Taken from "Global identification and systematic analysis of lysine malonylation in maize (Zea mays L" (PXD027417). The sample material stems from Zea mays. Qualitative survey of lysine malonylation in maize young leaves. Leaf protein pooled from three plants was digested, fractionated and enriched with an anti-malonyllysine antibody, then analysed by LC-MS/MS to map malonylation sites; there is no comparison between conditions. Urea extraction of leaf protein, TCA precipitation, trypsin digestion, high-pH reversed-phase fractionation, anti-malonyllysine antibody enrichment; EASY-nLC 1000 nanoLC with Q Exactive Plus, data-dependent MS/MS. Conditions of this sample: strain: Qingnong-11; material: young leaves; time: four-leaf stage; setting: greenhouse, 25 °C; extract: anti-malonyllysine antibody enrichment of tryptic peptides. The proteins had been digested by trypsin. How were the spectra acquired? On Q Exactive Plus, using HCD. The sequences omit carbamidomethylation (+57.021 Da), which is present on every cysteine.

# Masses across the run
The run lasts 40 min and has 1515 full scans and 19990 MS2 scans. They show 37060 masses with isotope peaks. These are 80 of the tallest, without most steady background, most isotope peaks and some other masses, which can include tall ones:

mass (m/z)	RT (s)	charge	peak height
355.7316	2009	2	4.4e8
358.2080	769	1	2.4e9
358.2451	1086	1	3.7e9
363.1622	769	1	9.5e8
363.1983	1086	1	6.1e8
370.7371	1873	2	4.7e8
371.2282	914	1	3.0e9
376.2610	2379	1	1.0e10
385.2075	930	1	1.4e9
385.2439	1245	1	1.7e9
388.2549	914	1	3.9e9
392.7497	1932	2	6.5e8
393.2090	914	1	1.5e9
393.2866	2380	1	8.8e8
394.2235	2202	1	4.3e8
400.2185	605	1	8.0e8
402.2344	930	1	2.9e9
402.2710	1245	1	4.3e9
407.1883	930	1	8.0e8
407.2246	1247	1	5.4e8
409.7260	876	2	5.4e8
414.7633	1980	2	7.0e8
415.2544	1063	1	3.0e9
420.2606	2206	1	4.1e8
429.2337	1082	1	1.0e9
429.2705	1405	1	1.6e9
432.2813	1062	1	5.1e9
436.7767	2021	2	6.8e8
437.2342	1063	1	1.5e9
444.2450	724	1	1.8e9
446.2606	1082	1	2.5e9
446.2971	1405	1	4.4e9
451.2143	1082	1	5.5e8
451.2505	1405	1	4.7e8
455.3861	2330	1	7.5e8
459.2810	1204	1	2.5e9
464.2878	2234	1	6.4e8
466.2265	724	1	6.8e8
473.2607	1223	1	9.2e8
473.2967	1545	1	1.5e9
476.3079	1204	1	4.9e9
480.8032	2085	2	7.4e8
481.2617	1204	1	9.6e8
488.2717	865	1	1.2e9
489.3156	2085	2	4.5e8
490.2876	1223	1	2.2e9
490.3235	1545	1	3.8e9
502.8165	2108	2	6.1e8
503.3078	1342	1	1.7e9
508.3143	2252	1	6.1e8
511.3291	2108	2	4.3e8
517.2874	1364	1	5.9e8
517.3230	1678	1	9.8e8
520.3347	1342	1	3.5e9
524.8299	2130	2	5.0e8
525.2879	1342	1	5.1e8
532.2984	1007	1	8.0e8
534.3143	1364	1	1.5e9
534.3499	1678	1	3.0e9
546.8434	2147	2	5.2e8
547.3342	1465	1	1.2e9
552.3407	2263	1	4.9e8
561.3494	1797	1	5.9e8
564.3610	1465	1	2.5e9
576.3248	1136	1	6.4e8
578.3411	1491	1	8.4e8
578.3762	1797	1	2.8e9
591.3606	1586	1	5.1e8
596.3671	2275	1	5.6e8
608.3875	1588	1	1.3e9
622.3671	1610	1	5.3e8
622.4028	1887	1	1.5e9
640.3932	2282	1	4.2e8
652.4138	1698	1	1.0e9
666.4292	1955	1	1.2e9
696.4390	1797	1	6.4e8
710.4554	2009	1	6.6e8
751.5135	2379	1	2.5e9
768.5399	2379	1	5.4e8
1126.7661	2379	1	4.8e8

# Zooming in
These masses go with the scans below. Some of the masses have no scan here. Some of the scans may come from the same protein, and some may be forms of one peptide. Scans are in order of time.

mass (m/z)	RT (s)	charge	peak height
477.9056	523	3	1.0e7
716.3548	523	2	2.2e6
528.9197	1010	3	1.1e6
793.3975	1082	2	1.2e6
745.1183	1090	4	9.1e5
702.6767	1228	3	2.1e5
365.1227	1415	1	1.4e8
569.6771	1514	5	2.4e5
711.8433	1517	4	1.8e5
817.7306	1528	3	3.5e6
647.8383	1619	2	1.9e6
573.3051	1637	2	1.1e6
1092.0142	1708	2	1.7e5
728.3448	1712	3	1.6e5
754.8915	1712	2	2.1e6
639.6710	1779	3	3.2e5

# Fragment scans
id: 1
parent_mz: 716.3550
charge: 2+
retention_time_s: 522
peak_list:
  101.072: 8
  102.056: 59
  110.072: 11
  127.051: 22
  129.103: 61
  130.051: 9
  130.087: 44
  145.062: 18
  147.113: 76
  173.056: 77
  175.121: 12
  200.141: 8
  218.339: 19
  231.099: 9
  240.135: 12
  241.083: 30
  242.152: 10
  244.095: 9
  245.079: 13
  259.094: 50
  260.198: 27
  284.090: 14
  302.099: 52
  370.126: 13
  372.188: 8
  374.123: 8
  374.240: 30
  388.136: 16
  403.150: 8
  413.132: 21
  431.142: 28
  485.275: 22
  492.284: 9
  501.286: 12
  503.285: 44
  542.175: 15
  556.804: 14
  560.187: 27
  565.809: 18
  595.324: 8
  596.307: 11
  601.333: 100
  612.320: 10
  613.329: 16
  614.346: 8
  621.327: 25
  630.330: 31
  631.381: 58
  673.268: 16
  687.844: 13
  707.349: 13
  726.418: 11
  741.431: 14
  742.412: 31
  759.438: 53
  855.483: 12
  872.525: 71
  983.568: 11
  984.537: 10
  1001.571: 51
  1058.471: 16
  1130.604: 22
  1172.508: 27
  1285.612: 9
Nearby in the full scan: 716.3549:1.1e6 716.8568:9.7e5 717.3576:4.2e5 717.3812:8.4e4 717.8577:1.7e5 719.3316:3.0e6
Peptide: GDEEELQKENIK
Conf.: 0.99
Peaks accounted for: b2 = 173.056, y1 = 147.113, y7 = 872.525, y1-18 = 129.103, imm(E) = 102.056, y5 = 631.381, y6 = 759.438, b3 = 302.099, y8 = 1001.571, internal EE = 259.094, y4 = 503.285, y1-17 = 130.087, y10^2+ = 630.330, y6-17 = 742.412, internal EE-18 = 241.083, y3 = 374.240, b4 = 431.142, b10 = 1172.508, b5 = 560.187, y2 = 260.198, y10-18^2+ = 621.327, y9 = 1130.604, y4-18 = 485.275, b4-18 = 413.132, a2 = 145.062, y9^2+ = 565.809, b9 = 1058.471, b6 = 673.268, internal EEE = 388.136, b5-18 = 542.175, y9-18^2+ = 556.804, y6-18 = 741.431, b3-18 = 284.090, internal EEE-18 = 370.126, precursor-18^2+ = 707.349, y11^2+ = 687.844, internal DE = 245.079, y8^2+ = 501.286, y8-17 = 984.537, internal LQ = 242.152, internal EE-28 = 231.099, internal EN = 244.095, y8-18^2+ = 492.284, imm(Q) = 101.072, internal DEE = 374.123, a4 = 403.150, internal KEN = 372.188

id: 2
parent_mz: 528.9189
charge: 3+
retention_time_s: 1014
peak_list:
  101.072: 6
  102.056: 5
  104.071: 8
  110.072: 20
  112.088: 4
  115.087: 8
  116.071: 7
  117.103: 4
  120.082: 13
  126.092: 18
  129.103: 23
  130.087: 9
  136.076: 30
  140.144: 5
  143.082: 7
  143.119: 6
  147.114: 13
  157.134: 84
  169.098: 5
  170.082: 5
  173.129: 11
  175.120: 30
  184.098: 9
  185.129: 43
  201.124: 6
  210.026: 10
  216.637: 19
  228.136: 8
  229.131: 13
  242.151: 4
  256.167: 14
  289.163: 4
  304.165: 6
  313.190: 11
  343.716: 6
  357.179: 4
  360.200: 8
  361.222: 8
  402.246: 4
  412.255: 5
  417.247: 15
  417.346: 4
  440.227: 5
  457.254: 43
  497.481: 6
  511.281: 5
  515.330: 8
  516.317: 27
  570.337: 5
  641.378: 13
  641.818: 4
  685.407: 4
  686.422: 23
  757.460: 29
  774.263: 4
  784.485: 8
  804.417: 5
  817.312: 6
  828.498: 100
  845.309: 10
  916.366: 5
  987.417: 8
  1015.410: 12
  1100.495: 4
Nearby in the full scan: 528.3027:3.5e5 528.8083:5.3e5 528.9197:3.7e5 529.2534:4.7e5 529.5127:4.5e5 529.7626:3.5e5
Peptide: GGSTGYDNAVALPAGGR with a sodium ion in place of a proton (+21.982 Da); the site is not settled
Conf.: 0.90
Peaks accounted for: y5 = 457.254, imm(Y) = 136.076, y1 = 175.120, y5^2+ = 229.131, y7 = 641.378, b11 = 1015.410, b9 = 845.309, y4 = 360.200, a11 = 987.417, a9 = 817.312, y5-17 = 440.227, y6 = 570.337, y3 = 289.163, imm(R-17) = 112.088, y13^2+ = 641.818, internal AVA = 242.151, b8 = 774.263

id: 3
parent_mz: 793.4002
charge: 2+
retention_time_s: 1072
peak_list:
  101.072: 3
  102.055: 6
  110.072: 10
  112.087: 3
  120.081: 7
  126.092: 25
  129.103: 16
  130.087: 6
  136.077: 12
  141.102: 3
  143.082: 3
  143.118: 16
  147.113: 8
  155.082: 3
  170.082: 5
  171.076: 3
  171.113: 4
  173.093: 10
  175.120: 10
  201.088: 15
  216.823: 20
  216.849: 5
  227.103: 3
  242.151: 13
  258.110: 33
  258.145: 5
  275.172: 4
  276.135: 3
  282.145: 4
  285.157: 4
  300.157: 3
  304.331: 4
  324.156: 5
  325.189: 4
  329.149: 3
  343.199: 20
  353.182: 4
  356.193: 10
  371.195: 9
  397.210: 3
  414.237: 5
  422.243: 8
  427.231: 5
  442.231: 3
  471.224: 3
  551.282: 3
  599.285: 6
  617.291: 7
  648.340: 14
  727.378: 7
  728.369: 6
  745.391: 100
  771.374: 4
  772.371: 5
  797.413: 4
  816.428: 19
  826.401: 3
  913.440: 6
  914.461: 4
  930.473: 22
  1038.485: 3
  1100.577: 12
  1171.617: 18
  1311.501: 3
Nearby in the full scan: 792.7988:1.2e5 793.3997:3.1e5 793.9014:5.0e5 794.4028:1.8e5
Peptide: AEGIAK(+86.00)NAPPEFQK
Conf.: 0.99
Peaks accounted for: y6 = 745.391, b3 = 258.110, y8 = 930.473, a4 = 343.199, y7 = 816.428, internal GI-28 = 143.118, y1-18 = 129.103, b2 = 201.088, y5 = 648.340, internal GIA = 242.151, a2 = 173.093, b4 = 371.195, y3 = 422.243, y1 = 147.113, y6-18 = 727.378, imm(F) = 120.081, y8-17 = 913.440, internal PPEFQ = 599.285, imm(E) = 102.055, y6-17 = 728.369, y1-17 = 130.087, internal PPE = 324.156, a5 = 414.237, y2-17 = 258.145, internal EGI-18 = 282.145, internal GI = 171.113, y2 = 275.172, b4-18 = 353.182, internal K(+86.00)N = 329.149, internal AK(+86.00)NA = 471.224, internal PE = 227.103, imm(Q) = 101.072, b5 = 442.231, internal FQ = 276.135, internal EGI = 300.157, y4 = 551.282

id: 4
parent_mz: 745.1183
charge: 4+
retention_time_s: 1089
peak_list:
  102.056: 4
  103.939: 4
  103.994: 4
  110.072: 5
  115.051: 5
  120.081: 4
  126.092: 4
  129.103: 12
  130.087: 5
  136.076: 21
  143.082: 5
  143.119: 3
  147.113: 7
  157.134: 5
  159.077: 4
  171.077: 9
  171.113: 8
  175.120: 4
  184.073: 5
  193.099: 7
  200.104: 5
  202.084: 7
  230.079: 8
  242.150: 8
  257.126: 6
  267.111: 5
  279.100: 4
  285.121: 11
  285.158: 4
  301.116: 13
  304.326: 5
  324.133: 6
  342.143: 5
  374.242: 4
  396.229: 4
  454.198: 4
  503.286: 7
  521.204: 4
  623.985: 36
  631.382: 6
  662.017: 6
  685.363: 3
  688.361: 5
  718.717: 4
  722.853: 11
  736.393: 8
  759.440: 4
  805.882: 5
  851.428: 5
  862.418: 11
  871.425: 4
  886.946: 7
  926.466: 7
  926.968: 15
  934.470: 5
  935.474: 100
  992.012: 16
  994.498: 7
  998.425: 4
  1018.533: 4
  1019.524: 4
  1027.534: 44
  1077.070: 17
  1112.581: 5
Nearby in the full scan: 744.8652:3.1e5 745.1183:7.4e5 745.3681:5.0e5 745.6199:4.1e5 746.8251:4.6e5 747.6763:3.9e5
Peptide: GGSTGYDNAVALPAGGRGDEEELQKENIK as its M+2 isotope
Conf.: 0.95
Peaks accounted for: y17^2+ = 935.474, y19^2+ = 1027.534, y17^3+ = 623.985, imm(Y) = 136.076, y20^2+ = 1077.070, y18^2+ = 992.012, y17-17^2+ = 926.968, internal DNA = 301.116, y1-18 = 129.103, b4-18 = 285.121, internal LQ = 242.150, internal DN = 230.079, internal AV = 171.113, y1 = 147.113, y17-18^2+ = 926.466, b3 = 202.084, y16^2+ = 886.946, y4 = 503.286, y5 = 631.382, y21^2+ = 1112.581, b2 = 115.051, b5-18 = 342.143, y15^2+ = 851.428, y1-17 = 130.087, b3-18 = 184.073, imm(E) = 102.056, y19-18^2+ = 1018.533, internal TG = 159.077, internal YD = 279.100, y6 = 759.440, internal NAV = 285.158, y3 = 374.242, y19^3+ = 685.363, internal AV-28 = 143.119

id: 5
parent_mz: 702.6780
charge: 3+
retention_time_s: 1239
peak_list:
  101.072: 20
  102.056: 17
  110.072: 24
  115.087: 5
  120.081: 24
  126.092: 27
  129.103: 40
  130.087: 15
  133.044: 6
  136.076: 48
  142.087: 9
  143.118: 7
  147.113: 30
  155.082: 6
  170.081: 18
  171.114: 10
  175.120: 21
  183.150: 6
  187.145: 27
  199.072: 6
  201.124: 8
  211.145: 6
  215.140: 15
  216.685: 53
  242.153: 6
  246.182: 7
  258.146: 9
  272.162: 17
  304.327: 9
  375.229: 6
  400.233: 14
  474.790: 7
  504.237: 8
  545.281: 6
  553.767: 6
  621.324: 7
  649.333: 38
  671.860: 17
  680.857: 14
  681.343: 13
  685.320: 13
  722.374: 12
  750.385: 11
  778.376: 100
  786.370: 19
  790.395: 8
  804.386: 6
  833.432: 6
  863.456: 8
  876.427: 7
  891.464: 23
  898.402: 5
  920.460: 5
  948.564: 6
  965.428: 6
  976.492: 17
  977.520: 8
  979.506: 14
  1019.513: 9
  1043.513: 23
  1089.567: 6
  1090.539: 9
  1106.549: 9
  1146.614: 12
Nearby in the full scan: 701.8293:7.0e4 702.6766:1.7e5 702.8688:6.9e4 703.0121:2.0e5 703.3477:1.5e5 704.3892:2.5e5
Peptide: RLTYDEIQSK(+86.00)TYM(+15.99)EVK
Conf.: 0.99
Peaks accounted for: b6 = 778.376, imm(Y) = 136.076, y1-18 = 129.103, b5 = 649.333, y1 = 147.113, b7 = 891.464, imm(Q) = 101.072, y6 = 786.370, imm(E) = 102.056, y1-17 = 130.087, precursor-64^3+ = 681.343, y5 = 685.320, y6-64 = 722.374, a6 = 750.385, b9 = 1106.549, b8 = 1019.513, a7 = 863.456, y2 = 246.182, y5-64 = 621.324, y3 = 375.229

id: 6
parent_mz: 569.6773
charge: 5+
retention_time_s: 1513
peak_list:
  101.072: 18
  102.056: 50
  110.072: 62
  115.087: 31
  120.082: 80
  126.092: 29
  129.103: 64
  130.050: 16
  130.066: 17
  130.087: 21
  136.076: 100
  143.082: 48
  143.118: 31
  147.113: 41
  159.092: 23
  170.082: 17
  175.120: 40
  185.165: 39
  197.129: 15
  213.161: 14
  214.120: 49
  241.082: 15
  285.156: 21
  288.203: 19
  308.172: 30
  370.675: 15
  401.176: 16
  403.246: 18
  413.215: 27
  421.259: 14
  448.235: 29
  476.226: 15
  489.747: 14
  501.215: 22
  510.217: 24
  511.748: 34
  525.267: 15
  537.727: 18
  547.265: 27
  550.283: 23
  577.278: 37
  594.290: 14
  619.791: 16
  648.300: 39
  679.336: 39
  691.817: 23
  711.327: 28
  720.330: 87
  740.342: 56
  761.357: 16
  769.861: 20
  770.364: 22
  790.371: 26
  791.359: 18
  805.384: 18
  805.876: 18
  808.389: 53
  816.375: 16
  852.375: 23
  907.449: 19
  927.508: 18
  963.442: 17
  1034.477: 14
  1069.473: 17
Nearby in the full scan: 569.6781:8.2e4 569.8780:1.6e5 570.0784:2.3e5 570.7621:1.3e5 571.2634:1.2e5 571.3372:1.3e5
Peptide: HK(+86.00)IEEEVAAAAAVGSGGFAFHEHHEK
Conf.: 0.99
Peaks accounted for: y13^2+ = 720.330, imm(F) = 120.082, y1-18 = 129.103, imm(H) = 110.072, imm(E) = 102.056, internal AAA = 214.120, internal AA = 143.082, y1 = 147.113, y11^2+ = 648.300, b8^2+ = 511.748, internal AA-28 = 115.087, y13-18^2+ = 711.327, b9^2+ = 547.265, y3 = 413.215, y4 = 550.283, y12^2+ = 691.817, b6 = 852.375, internal IEEE = 501.215, y14^2+ isotope = 770.364, internal AAAA = 285.156, y1-17 = 130.087, y14^2+ = 769.861, y15^2+ isotope = 805.876, y15^2+ = 805.384, y2-17^2+ = 130.066, y7 = 963.442, y14-17^2+ = 761.357, y10^2+ = 619.791, y6 = 816.375, b7^2+ = 476.226, y8 = 1034.477, b4 = 594.290

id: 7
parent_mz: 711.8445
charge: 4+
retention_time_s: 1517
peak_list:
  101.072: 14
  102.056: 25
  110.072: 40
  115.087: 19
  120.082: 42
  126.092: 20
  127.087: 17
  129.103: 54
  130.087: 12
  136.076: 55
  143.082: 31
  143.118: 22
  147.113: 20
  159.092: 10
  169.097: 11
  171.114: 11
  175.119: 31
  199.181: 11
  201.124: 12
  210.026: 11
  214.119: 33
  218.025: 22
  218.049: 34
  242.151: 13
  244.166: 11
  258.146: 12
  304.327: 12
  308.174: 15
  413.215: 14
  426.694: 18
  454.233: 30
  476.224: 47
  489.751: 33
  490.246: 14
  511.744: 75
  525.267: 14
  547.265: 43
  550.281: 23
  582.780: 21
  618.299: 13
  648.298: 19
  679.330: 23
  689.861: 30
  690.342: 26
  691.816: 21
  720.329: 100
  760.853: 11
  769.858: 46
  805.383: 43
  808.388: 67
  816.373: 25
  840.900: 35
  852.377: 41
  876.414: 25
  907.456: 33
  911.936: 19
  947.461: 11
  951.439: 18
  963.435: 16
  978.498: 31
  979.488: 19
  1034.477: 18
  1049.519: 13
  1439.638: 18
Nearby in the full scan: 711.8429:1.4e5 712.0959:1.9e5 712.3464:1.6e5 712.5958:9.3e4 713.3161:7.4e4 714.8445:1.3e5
The same neutral mass as scan 6, at another charge and at about the same time. Recurring here: that scan's y6, y7, y8, y11^2+, y12^2+, y13^2+, y14^2+ and y15^2+.
Peptide: HK(+86.00)IEEEVAAAAAVGSGGFAFHEHHEK
Conf.: 0.99
Peaks accounted for: y13^2+ = 720.329, b8^2+ = 511.744, y1-18 = 129.103, b7^2+ = 476.224, y14^2+ = 769.858, y15^2+ = 805.383, b9^2+ = 547.265, imm(F) = 120.082, b6 = 852.377, imm(H) = 110.072, y16^2+ = 840.900, internal AAA = 214.119, internal AA = 143.082, y17^2+ = 876.414, imm(E) = 102.056, y6 = 816.373, y5 = 679.330, y4 = 550.281, internal VA-28 = 143.118, y12^2+ = 691.816, b10^2+ = 582.780, y1 = 147.113, y11^2+ = 648.298, internal AA-28 = 115.087, y18^2+ = 911.936, b6^2+ = 426.694, y13 = 1439.638, b7 = 951.439, y8 = 1034.477, y7 = 963.435, y3 = 413.215, b11^2+ = 618.299, internal VAA = 242.151, y1-17 = 130.087, y2-18 = 258.146, y14-18^2+ = 760.853, internal VA = 171.114, y19^2+ = 947.461

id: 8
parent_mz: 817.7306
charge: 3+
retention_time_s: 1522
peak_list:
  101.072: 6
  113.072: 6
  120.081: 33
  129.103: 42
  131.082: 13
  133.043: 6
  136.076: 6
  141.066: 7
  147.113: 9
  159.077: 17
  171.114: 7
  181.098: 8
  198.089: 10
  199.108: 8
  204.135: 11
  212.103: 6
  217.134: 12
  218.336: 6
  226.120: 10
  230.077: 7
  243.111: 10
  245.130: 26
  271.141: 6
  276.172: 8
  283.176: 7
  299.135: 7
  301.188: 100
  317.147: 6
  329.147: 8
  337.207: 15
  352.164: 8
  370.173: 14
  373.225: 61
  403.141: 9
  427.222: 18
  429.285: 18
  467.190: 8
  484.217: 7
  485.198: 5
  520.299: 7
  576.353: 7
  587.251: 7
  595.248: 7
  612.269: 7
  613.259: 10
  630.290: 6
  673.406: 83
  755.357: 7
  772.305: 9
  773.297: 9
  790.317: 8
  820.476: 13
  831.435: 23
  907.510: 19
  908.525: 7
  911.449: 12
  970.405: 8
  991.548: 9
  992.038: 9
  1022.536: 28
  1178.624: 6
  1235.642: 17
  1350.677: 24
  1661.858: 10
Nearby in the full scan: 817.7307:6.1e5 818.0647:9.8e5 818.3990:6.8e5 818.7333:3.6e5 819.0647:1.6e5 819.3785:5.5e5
Peptide: GTGTANQCPTIDGGVDSFPFKPGK
Conf.: 0.99
Peaks accounted for: y3 = 301.188, y6 = 673.406, internal PFK = 373.225, y1-18 = 129.103, imm(F) = 120.081, y9 = 1022.536, internal FP = 245.130, y13 = 1350.677, y16^2+ = 831.435, y8 = 907.510, y4 = 429.285, internal PTID = 427.222, y12 = 1235.642, b2 = 159.077, y6^2+ = 337.207, b5-18 = 370.173, a2 = 131.082, y7 = 820.476, y17^2+ = 911.449, internal FP-28 = 217.134, y2 = 204.135, b7-17 = 613.259, internal NQ = 243.111, y16 = 1661.858, b3-18 = 198.089, y1 = 147.113, b8-18 = 772.305, b8-17 = 773.297, internal NQC = 403.141, b10-18 = 970.405, internal FK = 276.172, b8 = 790.317, internal DGGV = 329.147, internal PT-18 = 181.098, internal PT = 199.108, b2-18 = 141.066, y8 isotope = 908.525, b6-18 = 484.217, y3-18 = 283.176, internal DGG = 230.077, internal PT-28 = 171.114, internal FPFK = 520.299, y5 = 576.353, b4-18 = 299.135, imm(Q) = 101.072, b7 = 630.290, y11 = 1178.624, imm(C(cam)) = 133.043, b4 = 317.147, b6-17 = 485.198

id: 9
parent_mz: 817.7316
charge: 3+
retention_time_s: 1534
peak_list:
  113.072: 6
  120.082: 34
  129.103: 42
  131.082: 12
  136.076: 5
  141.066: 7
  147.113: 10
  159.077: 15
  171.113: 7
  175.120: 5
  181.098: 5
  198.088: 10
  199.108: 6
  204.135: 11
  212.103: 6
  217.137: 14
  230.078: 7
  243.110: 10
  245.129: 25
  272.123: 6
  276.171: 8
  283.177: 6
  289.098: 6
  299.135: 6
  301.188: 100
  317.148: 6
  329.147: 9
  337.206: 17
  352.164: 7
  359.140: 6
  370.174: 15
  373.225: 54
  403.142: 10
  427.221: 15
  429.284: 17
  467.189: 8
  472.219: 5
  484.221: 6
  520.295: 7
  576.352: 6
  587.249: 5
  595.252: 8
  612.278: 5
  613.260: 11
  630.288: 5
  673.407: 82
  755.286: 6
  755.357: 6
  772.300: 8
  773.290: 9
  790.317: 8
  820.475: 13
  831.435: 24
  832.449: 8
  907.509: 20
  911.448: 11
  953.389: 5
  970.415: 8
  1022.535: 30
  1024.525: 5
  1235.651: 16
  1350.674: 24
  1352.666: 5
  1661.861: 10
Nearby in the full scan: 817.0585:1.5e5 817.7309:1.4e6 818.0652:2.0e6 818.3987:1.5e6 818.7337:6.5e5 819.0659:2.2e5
Same precursor as scan 8 and at about the same time. Recurring here: that scan's y7, y8, y9, y12, y13, y16, y16^2+ and y17^2+.
Peptide: GTGTANQCPTIDGGVDSFPFKPGK
Conf.: 0.99
Peaks accounted for: y3 = 301.188, y6 = 673.407, internal PFK = 373.225, y1-18 = 129.103, imm(F) = 120.082, y9 = 1022.535, internal FP = 245.129, y16^2+ = 831.435, y13 = 1350.674, y8 = 907.509, y4 = 429.284, y6^2+ = 337.206, y12 = 1235.651, b2 = 159.077, internal PTID = 427.221, b5-18 = 370.174, internal FP-28 = 217.137, y7 = 820.475, a2 = 131.082, y2 = 204.135, b7-17 = 613.260, y17^2+ = 911.448, y16 = 1661.861, b3-18 = 198.088, internal NQC = 403.142, y1 = 147.113, internal NQ = 243.110, b8-17 = 773.290, internal DGGV = 329.147, internal FK = 276.171, b8 = 790.317, b8-18 = 772.300, b10-18 = 970.415, internal DGG = 230.078, internal FPFK = 520.295, internal PT-28 = 171.113, b2-18 = 141.066, internal PT = 199.108, b4-18 = 299.135, y3-18 = 283.177, internal QC = 289.098, internal GVD = 272.123, y5 = 576.352, b4 = 317.148, b6-18 = 484.221, internal CPT = 359.140, internal PT-18 = 181.098, b7 = 630.288, internal CPTI = 472.219, b7-18 = 612.278

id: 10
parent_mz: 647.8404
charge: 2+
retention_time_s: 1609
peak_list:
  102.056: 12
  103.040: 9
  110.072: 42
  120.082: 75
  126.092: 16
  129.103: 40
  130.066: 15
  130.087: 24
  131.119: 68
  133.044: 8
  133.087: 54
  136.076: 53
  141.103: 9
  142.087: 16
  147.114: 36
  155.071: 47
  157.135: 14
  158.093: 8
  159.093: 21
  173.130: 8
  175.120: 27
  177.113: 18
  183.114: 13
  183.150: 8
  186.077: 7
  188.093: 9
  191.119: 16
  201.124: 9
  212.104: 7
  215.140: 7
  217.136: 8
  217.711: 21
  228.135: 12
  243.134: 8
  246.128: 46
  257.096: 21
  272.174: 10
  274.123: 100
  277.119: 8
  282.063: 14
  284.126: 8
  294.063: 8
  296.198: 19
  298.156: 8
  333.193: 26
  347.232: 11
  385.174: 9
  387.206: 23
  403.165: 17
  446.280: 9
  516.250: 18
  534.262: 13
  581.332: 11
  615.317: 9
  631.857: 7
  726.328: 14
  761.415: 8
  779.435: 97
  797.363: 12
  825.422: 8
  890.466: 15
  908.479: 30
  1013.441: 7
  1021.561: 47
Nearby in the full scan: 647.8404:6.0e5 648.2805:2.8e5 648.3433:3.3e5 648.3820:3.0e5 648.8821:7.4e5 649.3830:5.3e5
Peptide: LCLEPTSFTVK
Conf.: 0.99
Peaks accounted for: b2 = 274.123, y7 = 779.435, imm(F) = 120.082, y9 = 1021.561, a2 = 246.128, y1-18 = 129.103, y1 = 147.114, y8 = 908.479, y1-17 = 130.087, b3 = 387.206, b4 = 516.250, internal CLE = 403.165, y8-18 = 890.466, internal PTSFT = 534.262, imm(E) = 102.056, y3 = 347.232, y5 = 581.332, imm(C(cam)) = 133.044, y7-18 = 761.415

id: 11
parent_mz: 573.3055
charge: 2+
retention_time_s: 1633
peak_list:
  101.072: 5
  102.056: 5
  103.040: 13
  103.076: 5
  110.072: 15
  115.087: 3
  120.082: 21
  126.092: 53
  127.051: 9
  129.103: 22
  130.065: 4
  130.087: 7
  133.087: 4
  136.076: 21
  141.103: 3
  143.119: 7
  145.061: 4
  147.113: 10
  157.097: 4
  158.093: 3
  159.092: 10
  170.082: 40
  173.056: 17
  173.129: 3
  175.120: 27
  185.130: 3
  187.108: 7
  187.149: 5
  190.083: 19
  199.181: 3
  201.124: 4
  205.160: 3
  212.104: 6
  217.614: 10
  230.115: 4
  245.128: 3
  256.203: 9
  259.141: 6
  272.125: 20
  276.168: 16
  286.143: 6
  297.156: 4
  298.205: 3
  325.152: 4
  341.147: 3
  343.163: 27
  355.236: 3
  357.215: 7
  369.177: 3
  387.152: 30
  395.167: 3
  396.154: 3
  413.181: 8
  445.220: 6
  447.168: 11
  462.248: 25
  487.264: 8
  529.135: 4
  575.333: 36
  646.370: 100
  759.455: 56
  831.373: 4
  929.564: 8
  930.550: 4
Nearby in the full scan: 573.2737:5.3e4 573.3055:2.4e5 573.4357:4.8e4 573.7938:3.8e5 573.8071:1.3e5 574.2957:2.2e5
Peptide: GDK(+86.00)LALWTR
Conf.: 0.99
Peaks accounted for: y5 = 646.370, y6 = 759.455, y4 = 575.333, b3 = 387.152, y1 = 175.120, y3 = 462.248, b2 = 173.056, y2 = 276.168, imm(W) = 159.092, b5^2+ = 286.143, y2-17 = 259.141, y3-17 = 445.220, a2 = 145.061, y1-17 = 158.093, internal LA = 185.130

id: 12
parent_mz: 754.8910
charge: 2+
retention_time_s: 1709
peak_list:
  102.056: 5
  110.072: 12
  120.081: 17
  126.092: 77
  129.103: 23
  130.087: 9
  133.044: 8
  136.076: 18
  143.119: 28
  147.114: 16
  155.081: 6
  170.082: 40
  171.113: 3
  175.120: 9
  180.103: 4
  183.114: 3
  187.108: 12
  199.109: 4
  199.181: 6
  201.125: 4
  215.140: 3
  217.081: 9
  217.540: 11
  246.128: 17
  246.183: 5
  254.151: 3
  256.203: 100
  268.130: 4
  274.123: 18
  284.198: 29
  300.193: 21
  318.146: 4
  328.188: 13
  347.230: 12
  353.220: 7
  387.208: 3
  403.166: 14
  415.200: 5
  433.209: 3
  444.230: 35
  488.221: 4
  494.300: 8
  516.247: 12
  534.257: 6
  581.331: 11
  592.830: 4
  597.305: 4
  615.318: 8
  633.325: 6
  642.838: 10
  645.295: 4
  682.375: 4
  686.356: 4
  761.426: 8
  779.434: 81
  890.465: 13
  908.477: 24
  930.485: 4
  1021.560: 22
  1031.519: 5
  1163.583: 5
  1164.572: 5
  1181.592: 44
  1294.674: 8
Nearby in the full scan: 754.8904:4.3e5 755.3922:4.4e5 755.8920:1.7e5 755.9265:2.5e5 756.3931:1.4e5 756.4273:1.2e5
Against scan 10, the neutral mass is about 214.10 Da heavier. The peaks in common include that scan's y1, y3, y5, y7, y8 and y9. Moved by the same mass: scan 10's b2 to 488.221 (b3 here).
Peptide: K(+86.00)LCLEPTSFTVK
Conf.: 0.99
Peaks accounted for: y7 = 779.434, y10 = 1181.592, y8 = 908.477, y1-18 = 129.103, y9 = 1021.560, a2 = 300.193, imm(F) = 120.081, y1 = 147.114, internal CLE = 403.166, y8-18 = 890.465, b2 = 328.188, y3 = 347.230, internal LCLE = 516.247, a1 = 187.108, y5 = 581.331, y1-17 = 130.087, imm(C(cam)) = 133.044, y4 = 494.300, y11 = 1294.674, y7-18 = 761.426, internal PTSFT = 534.257, internal PTSFTV = 633.325, y10-18 = 1163.583, imm(E) = 102.056, y10-17 = 1164.572, y2 = 246.183, b3 = 488.221, y6 = 682.375, internal LCL = 387.208, internal PTSF = 433.209

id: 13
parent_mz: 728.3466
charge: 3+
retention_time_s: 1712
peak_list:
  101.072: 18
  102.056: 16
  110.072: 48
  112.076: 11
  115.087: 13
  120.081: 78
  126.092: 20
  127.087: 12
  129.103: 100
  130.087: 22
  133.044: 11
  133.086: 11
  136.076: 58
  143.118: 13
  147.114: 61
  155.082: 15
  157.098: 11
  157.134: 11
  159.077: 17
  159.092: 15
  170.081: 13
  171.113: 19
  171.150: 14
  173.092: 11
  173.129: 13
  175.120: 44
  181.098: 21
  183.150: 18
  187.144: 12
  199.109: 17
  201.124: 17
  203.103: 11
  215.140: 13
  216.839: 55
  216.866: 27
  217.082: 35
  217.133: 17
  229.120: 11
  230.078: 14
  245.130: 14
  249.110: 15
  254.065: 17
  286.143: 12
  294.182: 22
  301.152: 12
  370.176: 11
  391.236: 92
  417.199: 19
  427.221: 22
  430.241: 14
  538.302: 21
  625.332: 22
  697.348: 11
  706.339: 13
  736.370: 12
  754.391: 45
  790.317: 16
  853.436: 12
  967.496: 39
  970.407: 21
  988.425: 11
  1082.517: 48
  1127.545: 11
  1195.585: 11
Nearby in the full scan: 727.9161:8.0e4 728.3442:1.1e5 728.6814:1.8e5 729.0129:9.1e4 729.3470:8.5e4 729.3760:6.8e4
Peptide: GTGTANQCPTIDGGVESFPFK
Conf.: 0.99
Peaks accounted for: y1-18 = 129.103, y3 = 391.236, imm(F) = 120.081, y1 = 147.114, y10 = 1082.517, y6 = 754.391, y9 = 967.496, internal ES = 217.082, y1-17 = 130.087, y5 = 625.332, y7^2+ = 427.221, y2 = 294.182, y4 = 538.302, internal PT-18 = 181.098, b10-18 = 970.407, internal PT-28 = 171.113, imm(Q) = 101.072, internal PT = 199.109, internal ID-28 = 201.124, internal FP-28 = 217.133, b2 = 159.077, imm(E) = 102.056, b8 = 790.317, internal TA-18 = 155.082, internal FP = 245.130, internal DGG = 230.078, internal TI = 215.140, y7 = 853.436, internal IDG = 286.143, internal TI-28 = 187.144, y6-18 = 736.370, b10 = 988.425, internal ID = 229.120, y11 = 1195.585, imm(C(cam)) = 133.044, y13^2+ = 697.348, b5-18 = 370.176, internal TA = 173.092, internal GV = 157.098

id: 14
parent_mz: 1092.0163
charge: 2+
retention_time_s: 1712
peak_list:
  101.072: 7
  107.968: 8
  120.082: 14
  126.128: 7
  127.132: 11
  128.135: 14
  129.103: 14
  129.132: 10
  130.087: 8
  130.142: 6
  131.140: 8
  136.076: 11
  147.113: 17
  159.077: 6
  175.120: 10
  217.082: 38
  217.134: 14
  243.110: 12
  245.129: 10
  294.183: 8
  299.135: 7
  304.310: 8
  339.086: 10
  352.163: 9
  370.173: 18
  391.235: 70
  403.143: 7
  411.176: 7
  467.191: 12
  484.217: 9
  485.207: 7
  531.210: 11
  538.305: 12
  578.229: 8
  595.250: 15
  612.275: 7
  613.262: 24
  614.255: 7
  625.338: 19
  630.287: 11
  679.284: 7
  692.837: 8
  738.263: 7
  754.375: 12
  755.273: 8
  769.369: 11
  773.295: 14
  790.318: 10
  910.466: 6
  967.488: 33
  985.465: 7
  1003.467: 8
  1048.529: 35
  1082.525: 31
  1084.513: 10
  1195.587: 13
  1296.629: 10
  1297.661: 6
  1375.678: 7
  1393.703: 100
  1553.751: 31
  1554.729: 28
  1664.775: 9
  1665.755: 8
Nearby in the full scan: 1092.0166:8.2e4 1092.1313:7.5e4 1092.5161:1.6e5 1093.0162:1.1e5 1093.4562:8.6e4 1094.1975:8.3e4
The same neutral mass as scan 13, at another charge and at about the same time. Recurring here: scan 13's y2, y3, y4, y5, y6, y9, y10 and y11.
Peptide: GTGTANQCPTIDGGVESFPFK
Conf.: 0.99
Peaks accounted for: y13 = 1393.703, y3 = 391.235, internal ES = 217.082, y9 = 967.488, y10 = 1082.525, y14 = 1553.751, y14 isotope = 1554.729, b7-17 = 613.262, y5 = 625.338, b5-18 = 370.173, y1 = 147.113, y1-18 = 129.103, b8-17 = 773.295, internal FP-28 = 217.134, imm(F) = 120.082, y11 = 1195.587, internal NQ = 243.110, y6 = 754.375, y4 = 538.305, b7 = 630.287, b8 = 790.318, internal FP = 245.129, y15-17 = 1664.775, b6-18 = 484.217, y15-17 isotope = 1665.755, y1-17 = 130.087, y2 = 294.183, b7-17 isotope = 614.255, b6-17 = 485.207, b7-18 = 612.275, imm(Q) = 101.072, y13-18 = 1375.678, b4-18 = 299.135, internal NQC = 403.143, y8 = 910.466, b2 = 159.077

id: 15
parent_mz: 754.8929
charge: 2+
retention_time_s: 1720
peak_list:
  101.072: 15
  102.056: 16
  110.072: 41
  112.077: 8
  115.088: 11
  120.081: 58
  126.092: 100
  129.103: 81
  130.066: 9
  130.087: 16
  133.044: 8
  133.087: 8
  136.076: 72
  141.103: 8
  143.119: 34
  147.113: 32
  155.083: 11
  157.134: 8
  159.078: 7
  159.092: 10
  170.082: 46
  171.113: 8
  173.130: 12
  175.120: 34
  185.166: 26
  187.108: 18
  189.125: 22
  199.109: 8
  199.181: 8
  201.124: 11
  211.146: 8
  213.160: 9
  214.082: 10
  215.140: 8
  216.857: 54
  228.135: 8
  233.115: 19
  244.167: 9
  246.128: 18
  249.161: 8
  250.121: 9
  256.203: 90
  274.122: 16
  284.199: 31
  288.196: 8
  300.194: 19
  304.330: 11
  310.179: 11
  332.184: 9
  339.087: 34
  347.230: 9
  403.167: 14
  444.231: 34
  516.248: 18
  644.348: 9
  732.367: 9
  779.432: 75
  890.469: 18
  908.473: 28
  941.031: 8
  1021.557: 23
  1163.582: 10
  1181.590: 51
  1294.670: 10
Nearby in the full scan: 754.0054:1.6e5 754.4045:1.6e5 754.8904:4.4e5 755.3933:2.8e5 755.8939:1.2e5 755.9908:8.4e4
The same precursor as scan 12 and at about the same time. Recurring here: that scan's y1, y3, y7, y8, y9, y10 and y11.
Peptide: K(+86.00)LCLEPTSFTVK
Conf.: 0.99
Peaks accounted for: y1-18 = 129.103, y7 = 779.432, imm(F) = 120.081, y10 = 1181.590, y1 = 147.113, y8 = 908.473, y9 = 1021.557, a2 = 300.194, internal LCLE = 516.248, a1 = 187.108, y8-18 = 890.469, y1-17 = 130.087, imm(E) = 102.056, internal CLE = 403.167, b2-18 = 310.179, y11 = 1294.670, y10-18 = 1163.582, y3 = 347.230, imm(C(cam)) = 133.044

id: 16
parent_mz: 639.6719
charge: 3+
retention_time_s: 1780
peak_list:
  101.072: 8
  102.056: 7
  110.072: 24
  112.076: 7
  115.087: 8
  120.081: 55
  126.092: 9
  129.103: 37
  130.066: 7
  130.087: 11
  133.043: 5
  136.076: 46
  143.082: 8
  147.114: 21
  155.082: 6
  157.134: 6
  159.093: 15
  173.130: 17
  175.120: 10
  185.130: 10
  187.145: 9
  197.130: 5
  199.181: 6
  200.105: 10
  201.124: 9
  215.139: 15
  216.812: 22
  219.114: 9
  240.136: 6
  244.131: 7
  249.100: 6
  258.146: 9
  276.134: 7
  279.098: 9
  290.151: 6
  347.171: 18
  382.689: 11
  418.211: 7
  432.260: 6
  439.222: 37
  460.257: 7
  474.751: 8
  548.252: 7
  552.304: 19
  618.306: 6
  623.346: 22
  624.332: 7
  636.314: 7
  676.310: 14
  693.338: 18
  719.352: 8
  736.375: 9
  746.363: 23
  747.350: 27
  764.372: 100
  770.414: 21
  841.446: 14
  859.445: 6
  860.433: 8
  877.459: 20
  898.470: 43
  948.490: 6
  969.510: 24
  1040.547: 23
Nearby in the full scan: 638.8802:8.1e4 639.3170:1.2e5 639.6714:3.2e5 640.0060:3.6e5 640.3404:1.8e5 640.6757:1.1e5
Peptide: QHLGEAGAIAAGAFALYEK
Conf.: 0.99
Peaks accounted for: b8 = 764.372, imm(F) = 120.081, imm(Y) = 136.076, y8 = 898.470, y1-18 = 129.103, y3 = 439.222, b8-17 = 747.350, y9 = 969.510, imm(H) = 110.072, b8-18 = 746.363, y10 = 1040.547, y5 = 623.346, y1 = 147.114, y6 = 770.414, b9 = 877.459, y4 = 552.304, b7 = 693.338, b7^2+ = 347.171, y7 = 841.446, b7-17 = 676.310, y1-17 = 130.087, b8^2+ = 382.689, internal AI = 185.130, internal AGA = 200.105, y2-18 = 258.146, internal AF = 219.114, a8 = 736.375, a1 = 101.072, internal AA = 143.082, internal AA-28 = 115.087, b9-17 = 860.433, b10^2+ = 474.751, b5-17 = 548.252, internal GAF = 276.134, b6 = 636.314, imm(E) = 102.056, y2-17^2+ = 130.066, b2-17 = 249.100, b9-18 = 859.445, b6-18 = 618.306, b10 = 948.490, internal AFA = 290.151, internal AI-28 = 157.134

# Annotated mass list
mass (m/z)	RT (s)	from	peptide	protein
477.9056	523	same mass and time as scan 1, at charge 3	GDEEELQKENIK	33 kDa subunit of oxygen evolving system of photosystem II (A0A8J8XEQ6)
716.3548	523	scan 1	GDEEELQKENIK	33 kDa subunit of oxygen evolving system of photosystem II (A0A8J8XEQ6)
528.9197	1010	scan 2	GGSTGYDNAVALPAGGR with a sodium ion in place of a proton (+21.982 Da); the site is not settled	33 kDa subunit of oxygen evolving system of photosystem II (A0A8J8XEQ6)
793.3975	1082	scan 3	AEGIAK(+86.00)NAPPEFQK	33 kDa subunit of oxygen evolving system of photosystem II (A0A8J8XEQ6)
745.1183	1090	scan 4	GGSTGYDNAVALPAGGRGDEEELQKENIK as its M+2 isotope	33 kDa subunit of oxygen evolving system of photosystem II (A0A8J8XEQ6)
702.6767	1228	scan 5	RLTYDEIQSK(+86.00)TYM(+15.99)EVK	33 kDa subunit of oxygen evolving system of photosystem II (A0A8J8XEQ6)
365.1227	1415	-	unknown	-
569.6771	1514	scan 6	HK(+86.00)IEEEVAAAAAVGSGGFAFHEHHEK	Dip protein (A8IK82)
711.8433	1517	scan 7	HK(+86.00)IEEEVAAAAAVGSGGFAFHEHHEK	Dip protein (A8IK82)
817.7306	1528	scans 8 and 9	GTGTANQCPTIDGGVDSFPFKPGK	a variant or close relative of 33 kDa subunit of oxygen evolving system of photosystem II (A0A8J8XEQ6)
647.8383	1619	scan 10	LCLEPTSFTVK	33 kDa subunit of oxygen evolving system of photosystem II (A0A8J8XEQ6)
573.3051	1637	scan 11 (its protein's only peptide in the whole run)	GDK(+86.00)LALWTR	Eukaryotic translation initiation factor isoform 4E-2 (O81482) (rests on one peptide)
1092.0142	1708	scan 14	GTGTANQCPTIDGGVESFPFK	33 kDa subunit of oxygen evolving system of photosystem II (A0A8J8XEQ6)
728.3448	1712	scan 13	GTGTANQCPTIDGGVESFPFK	33 kDa subunit of oxygen evolving system of photosystem II (A0A8J8XEQ6)
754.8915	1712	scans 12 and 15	K(+86.00)LCLEPTSFTVK	33 kDa subunit of oxygen evolving system of photosystem II (A0A8J8XEQ6)
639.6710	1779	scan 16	QHLGEAGAIAAGAFALYEK	Dip protein (A8IK82)

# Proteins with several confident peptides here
- Scans 1, 2, 3, 4, 5, 8, 9, 10, 12, 13, 14 and 15: 9 peptides of 33 kDa subunit of oxygen evolving system of photosystem II (PSBO_0, A0A8J8XEQ6) or of its close relatives.
- Scans 6, 7 and 16: 2 peptides of Dip protein (A8IK82). These scans cover residues 65-83 and 96-121 of its 141 residues.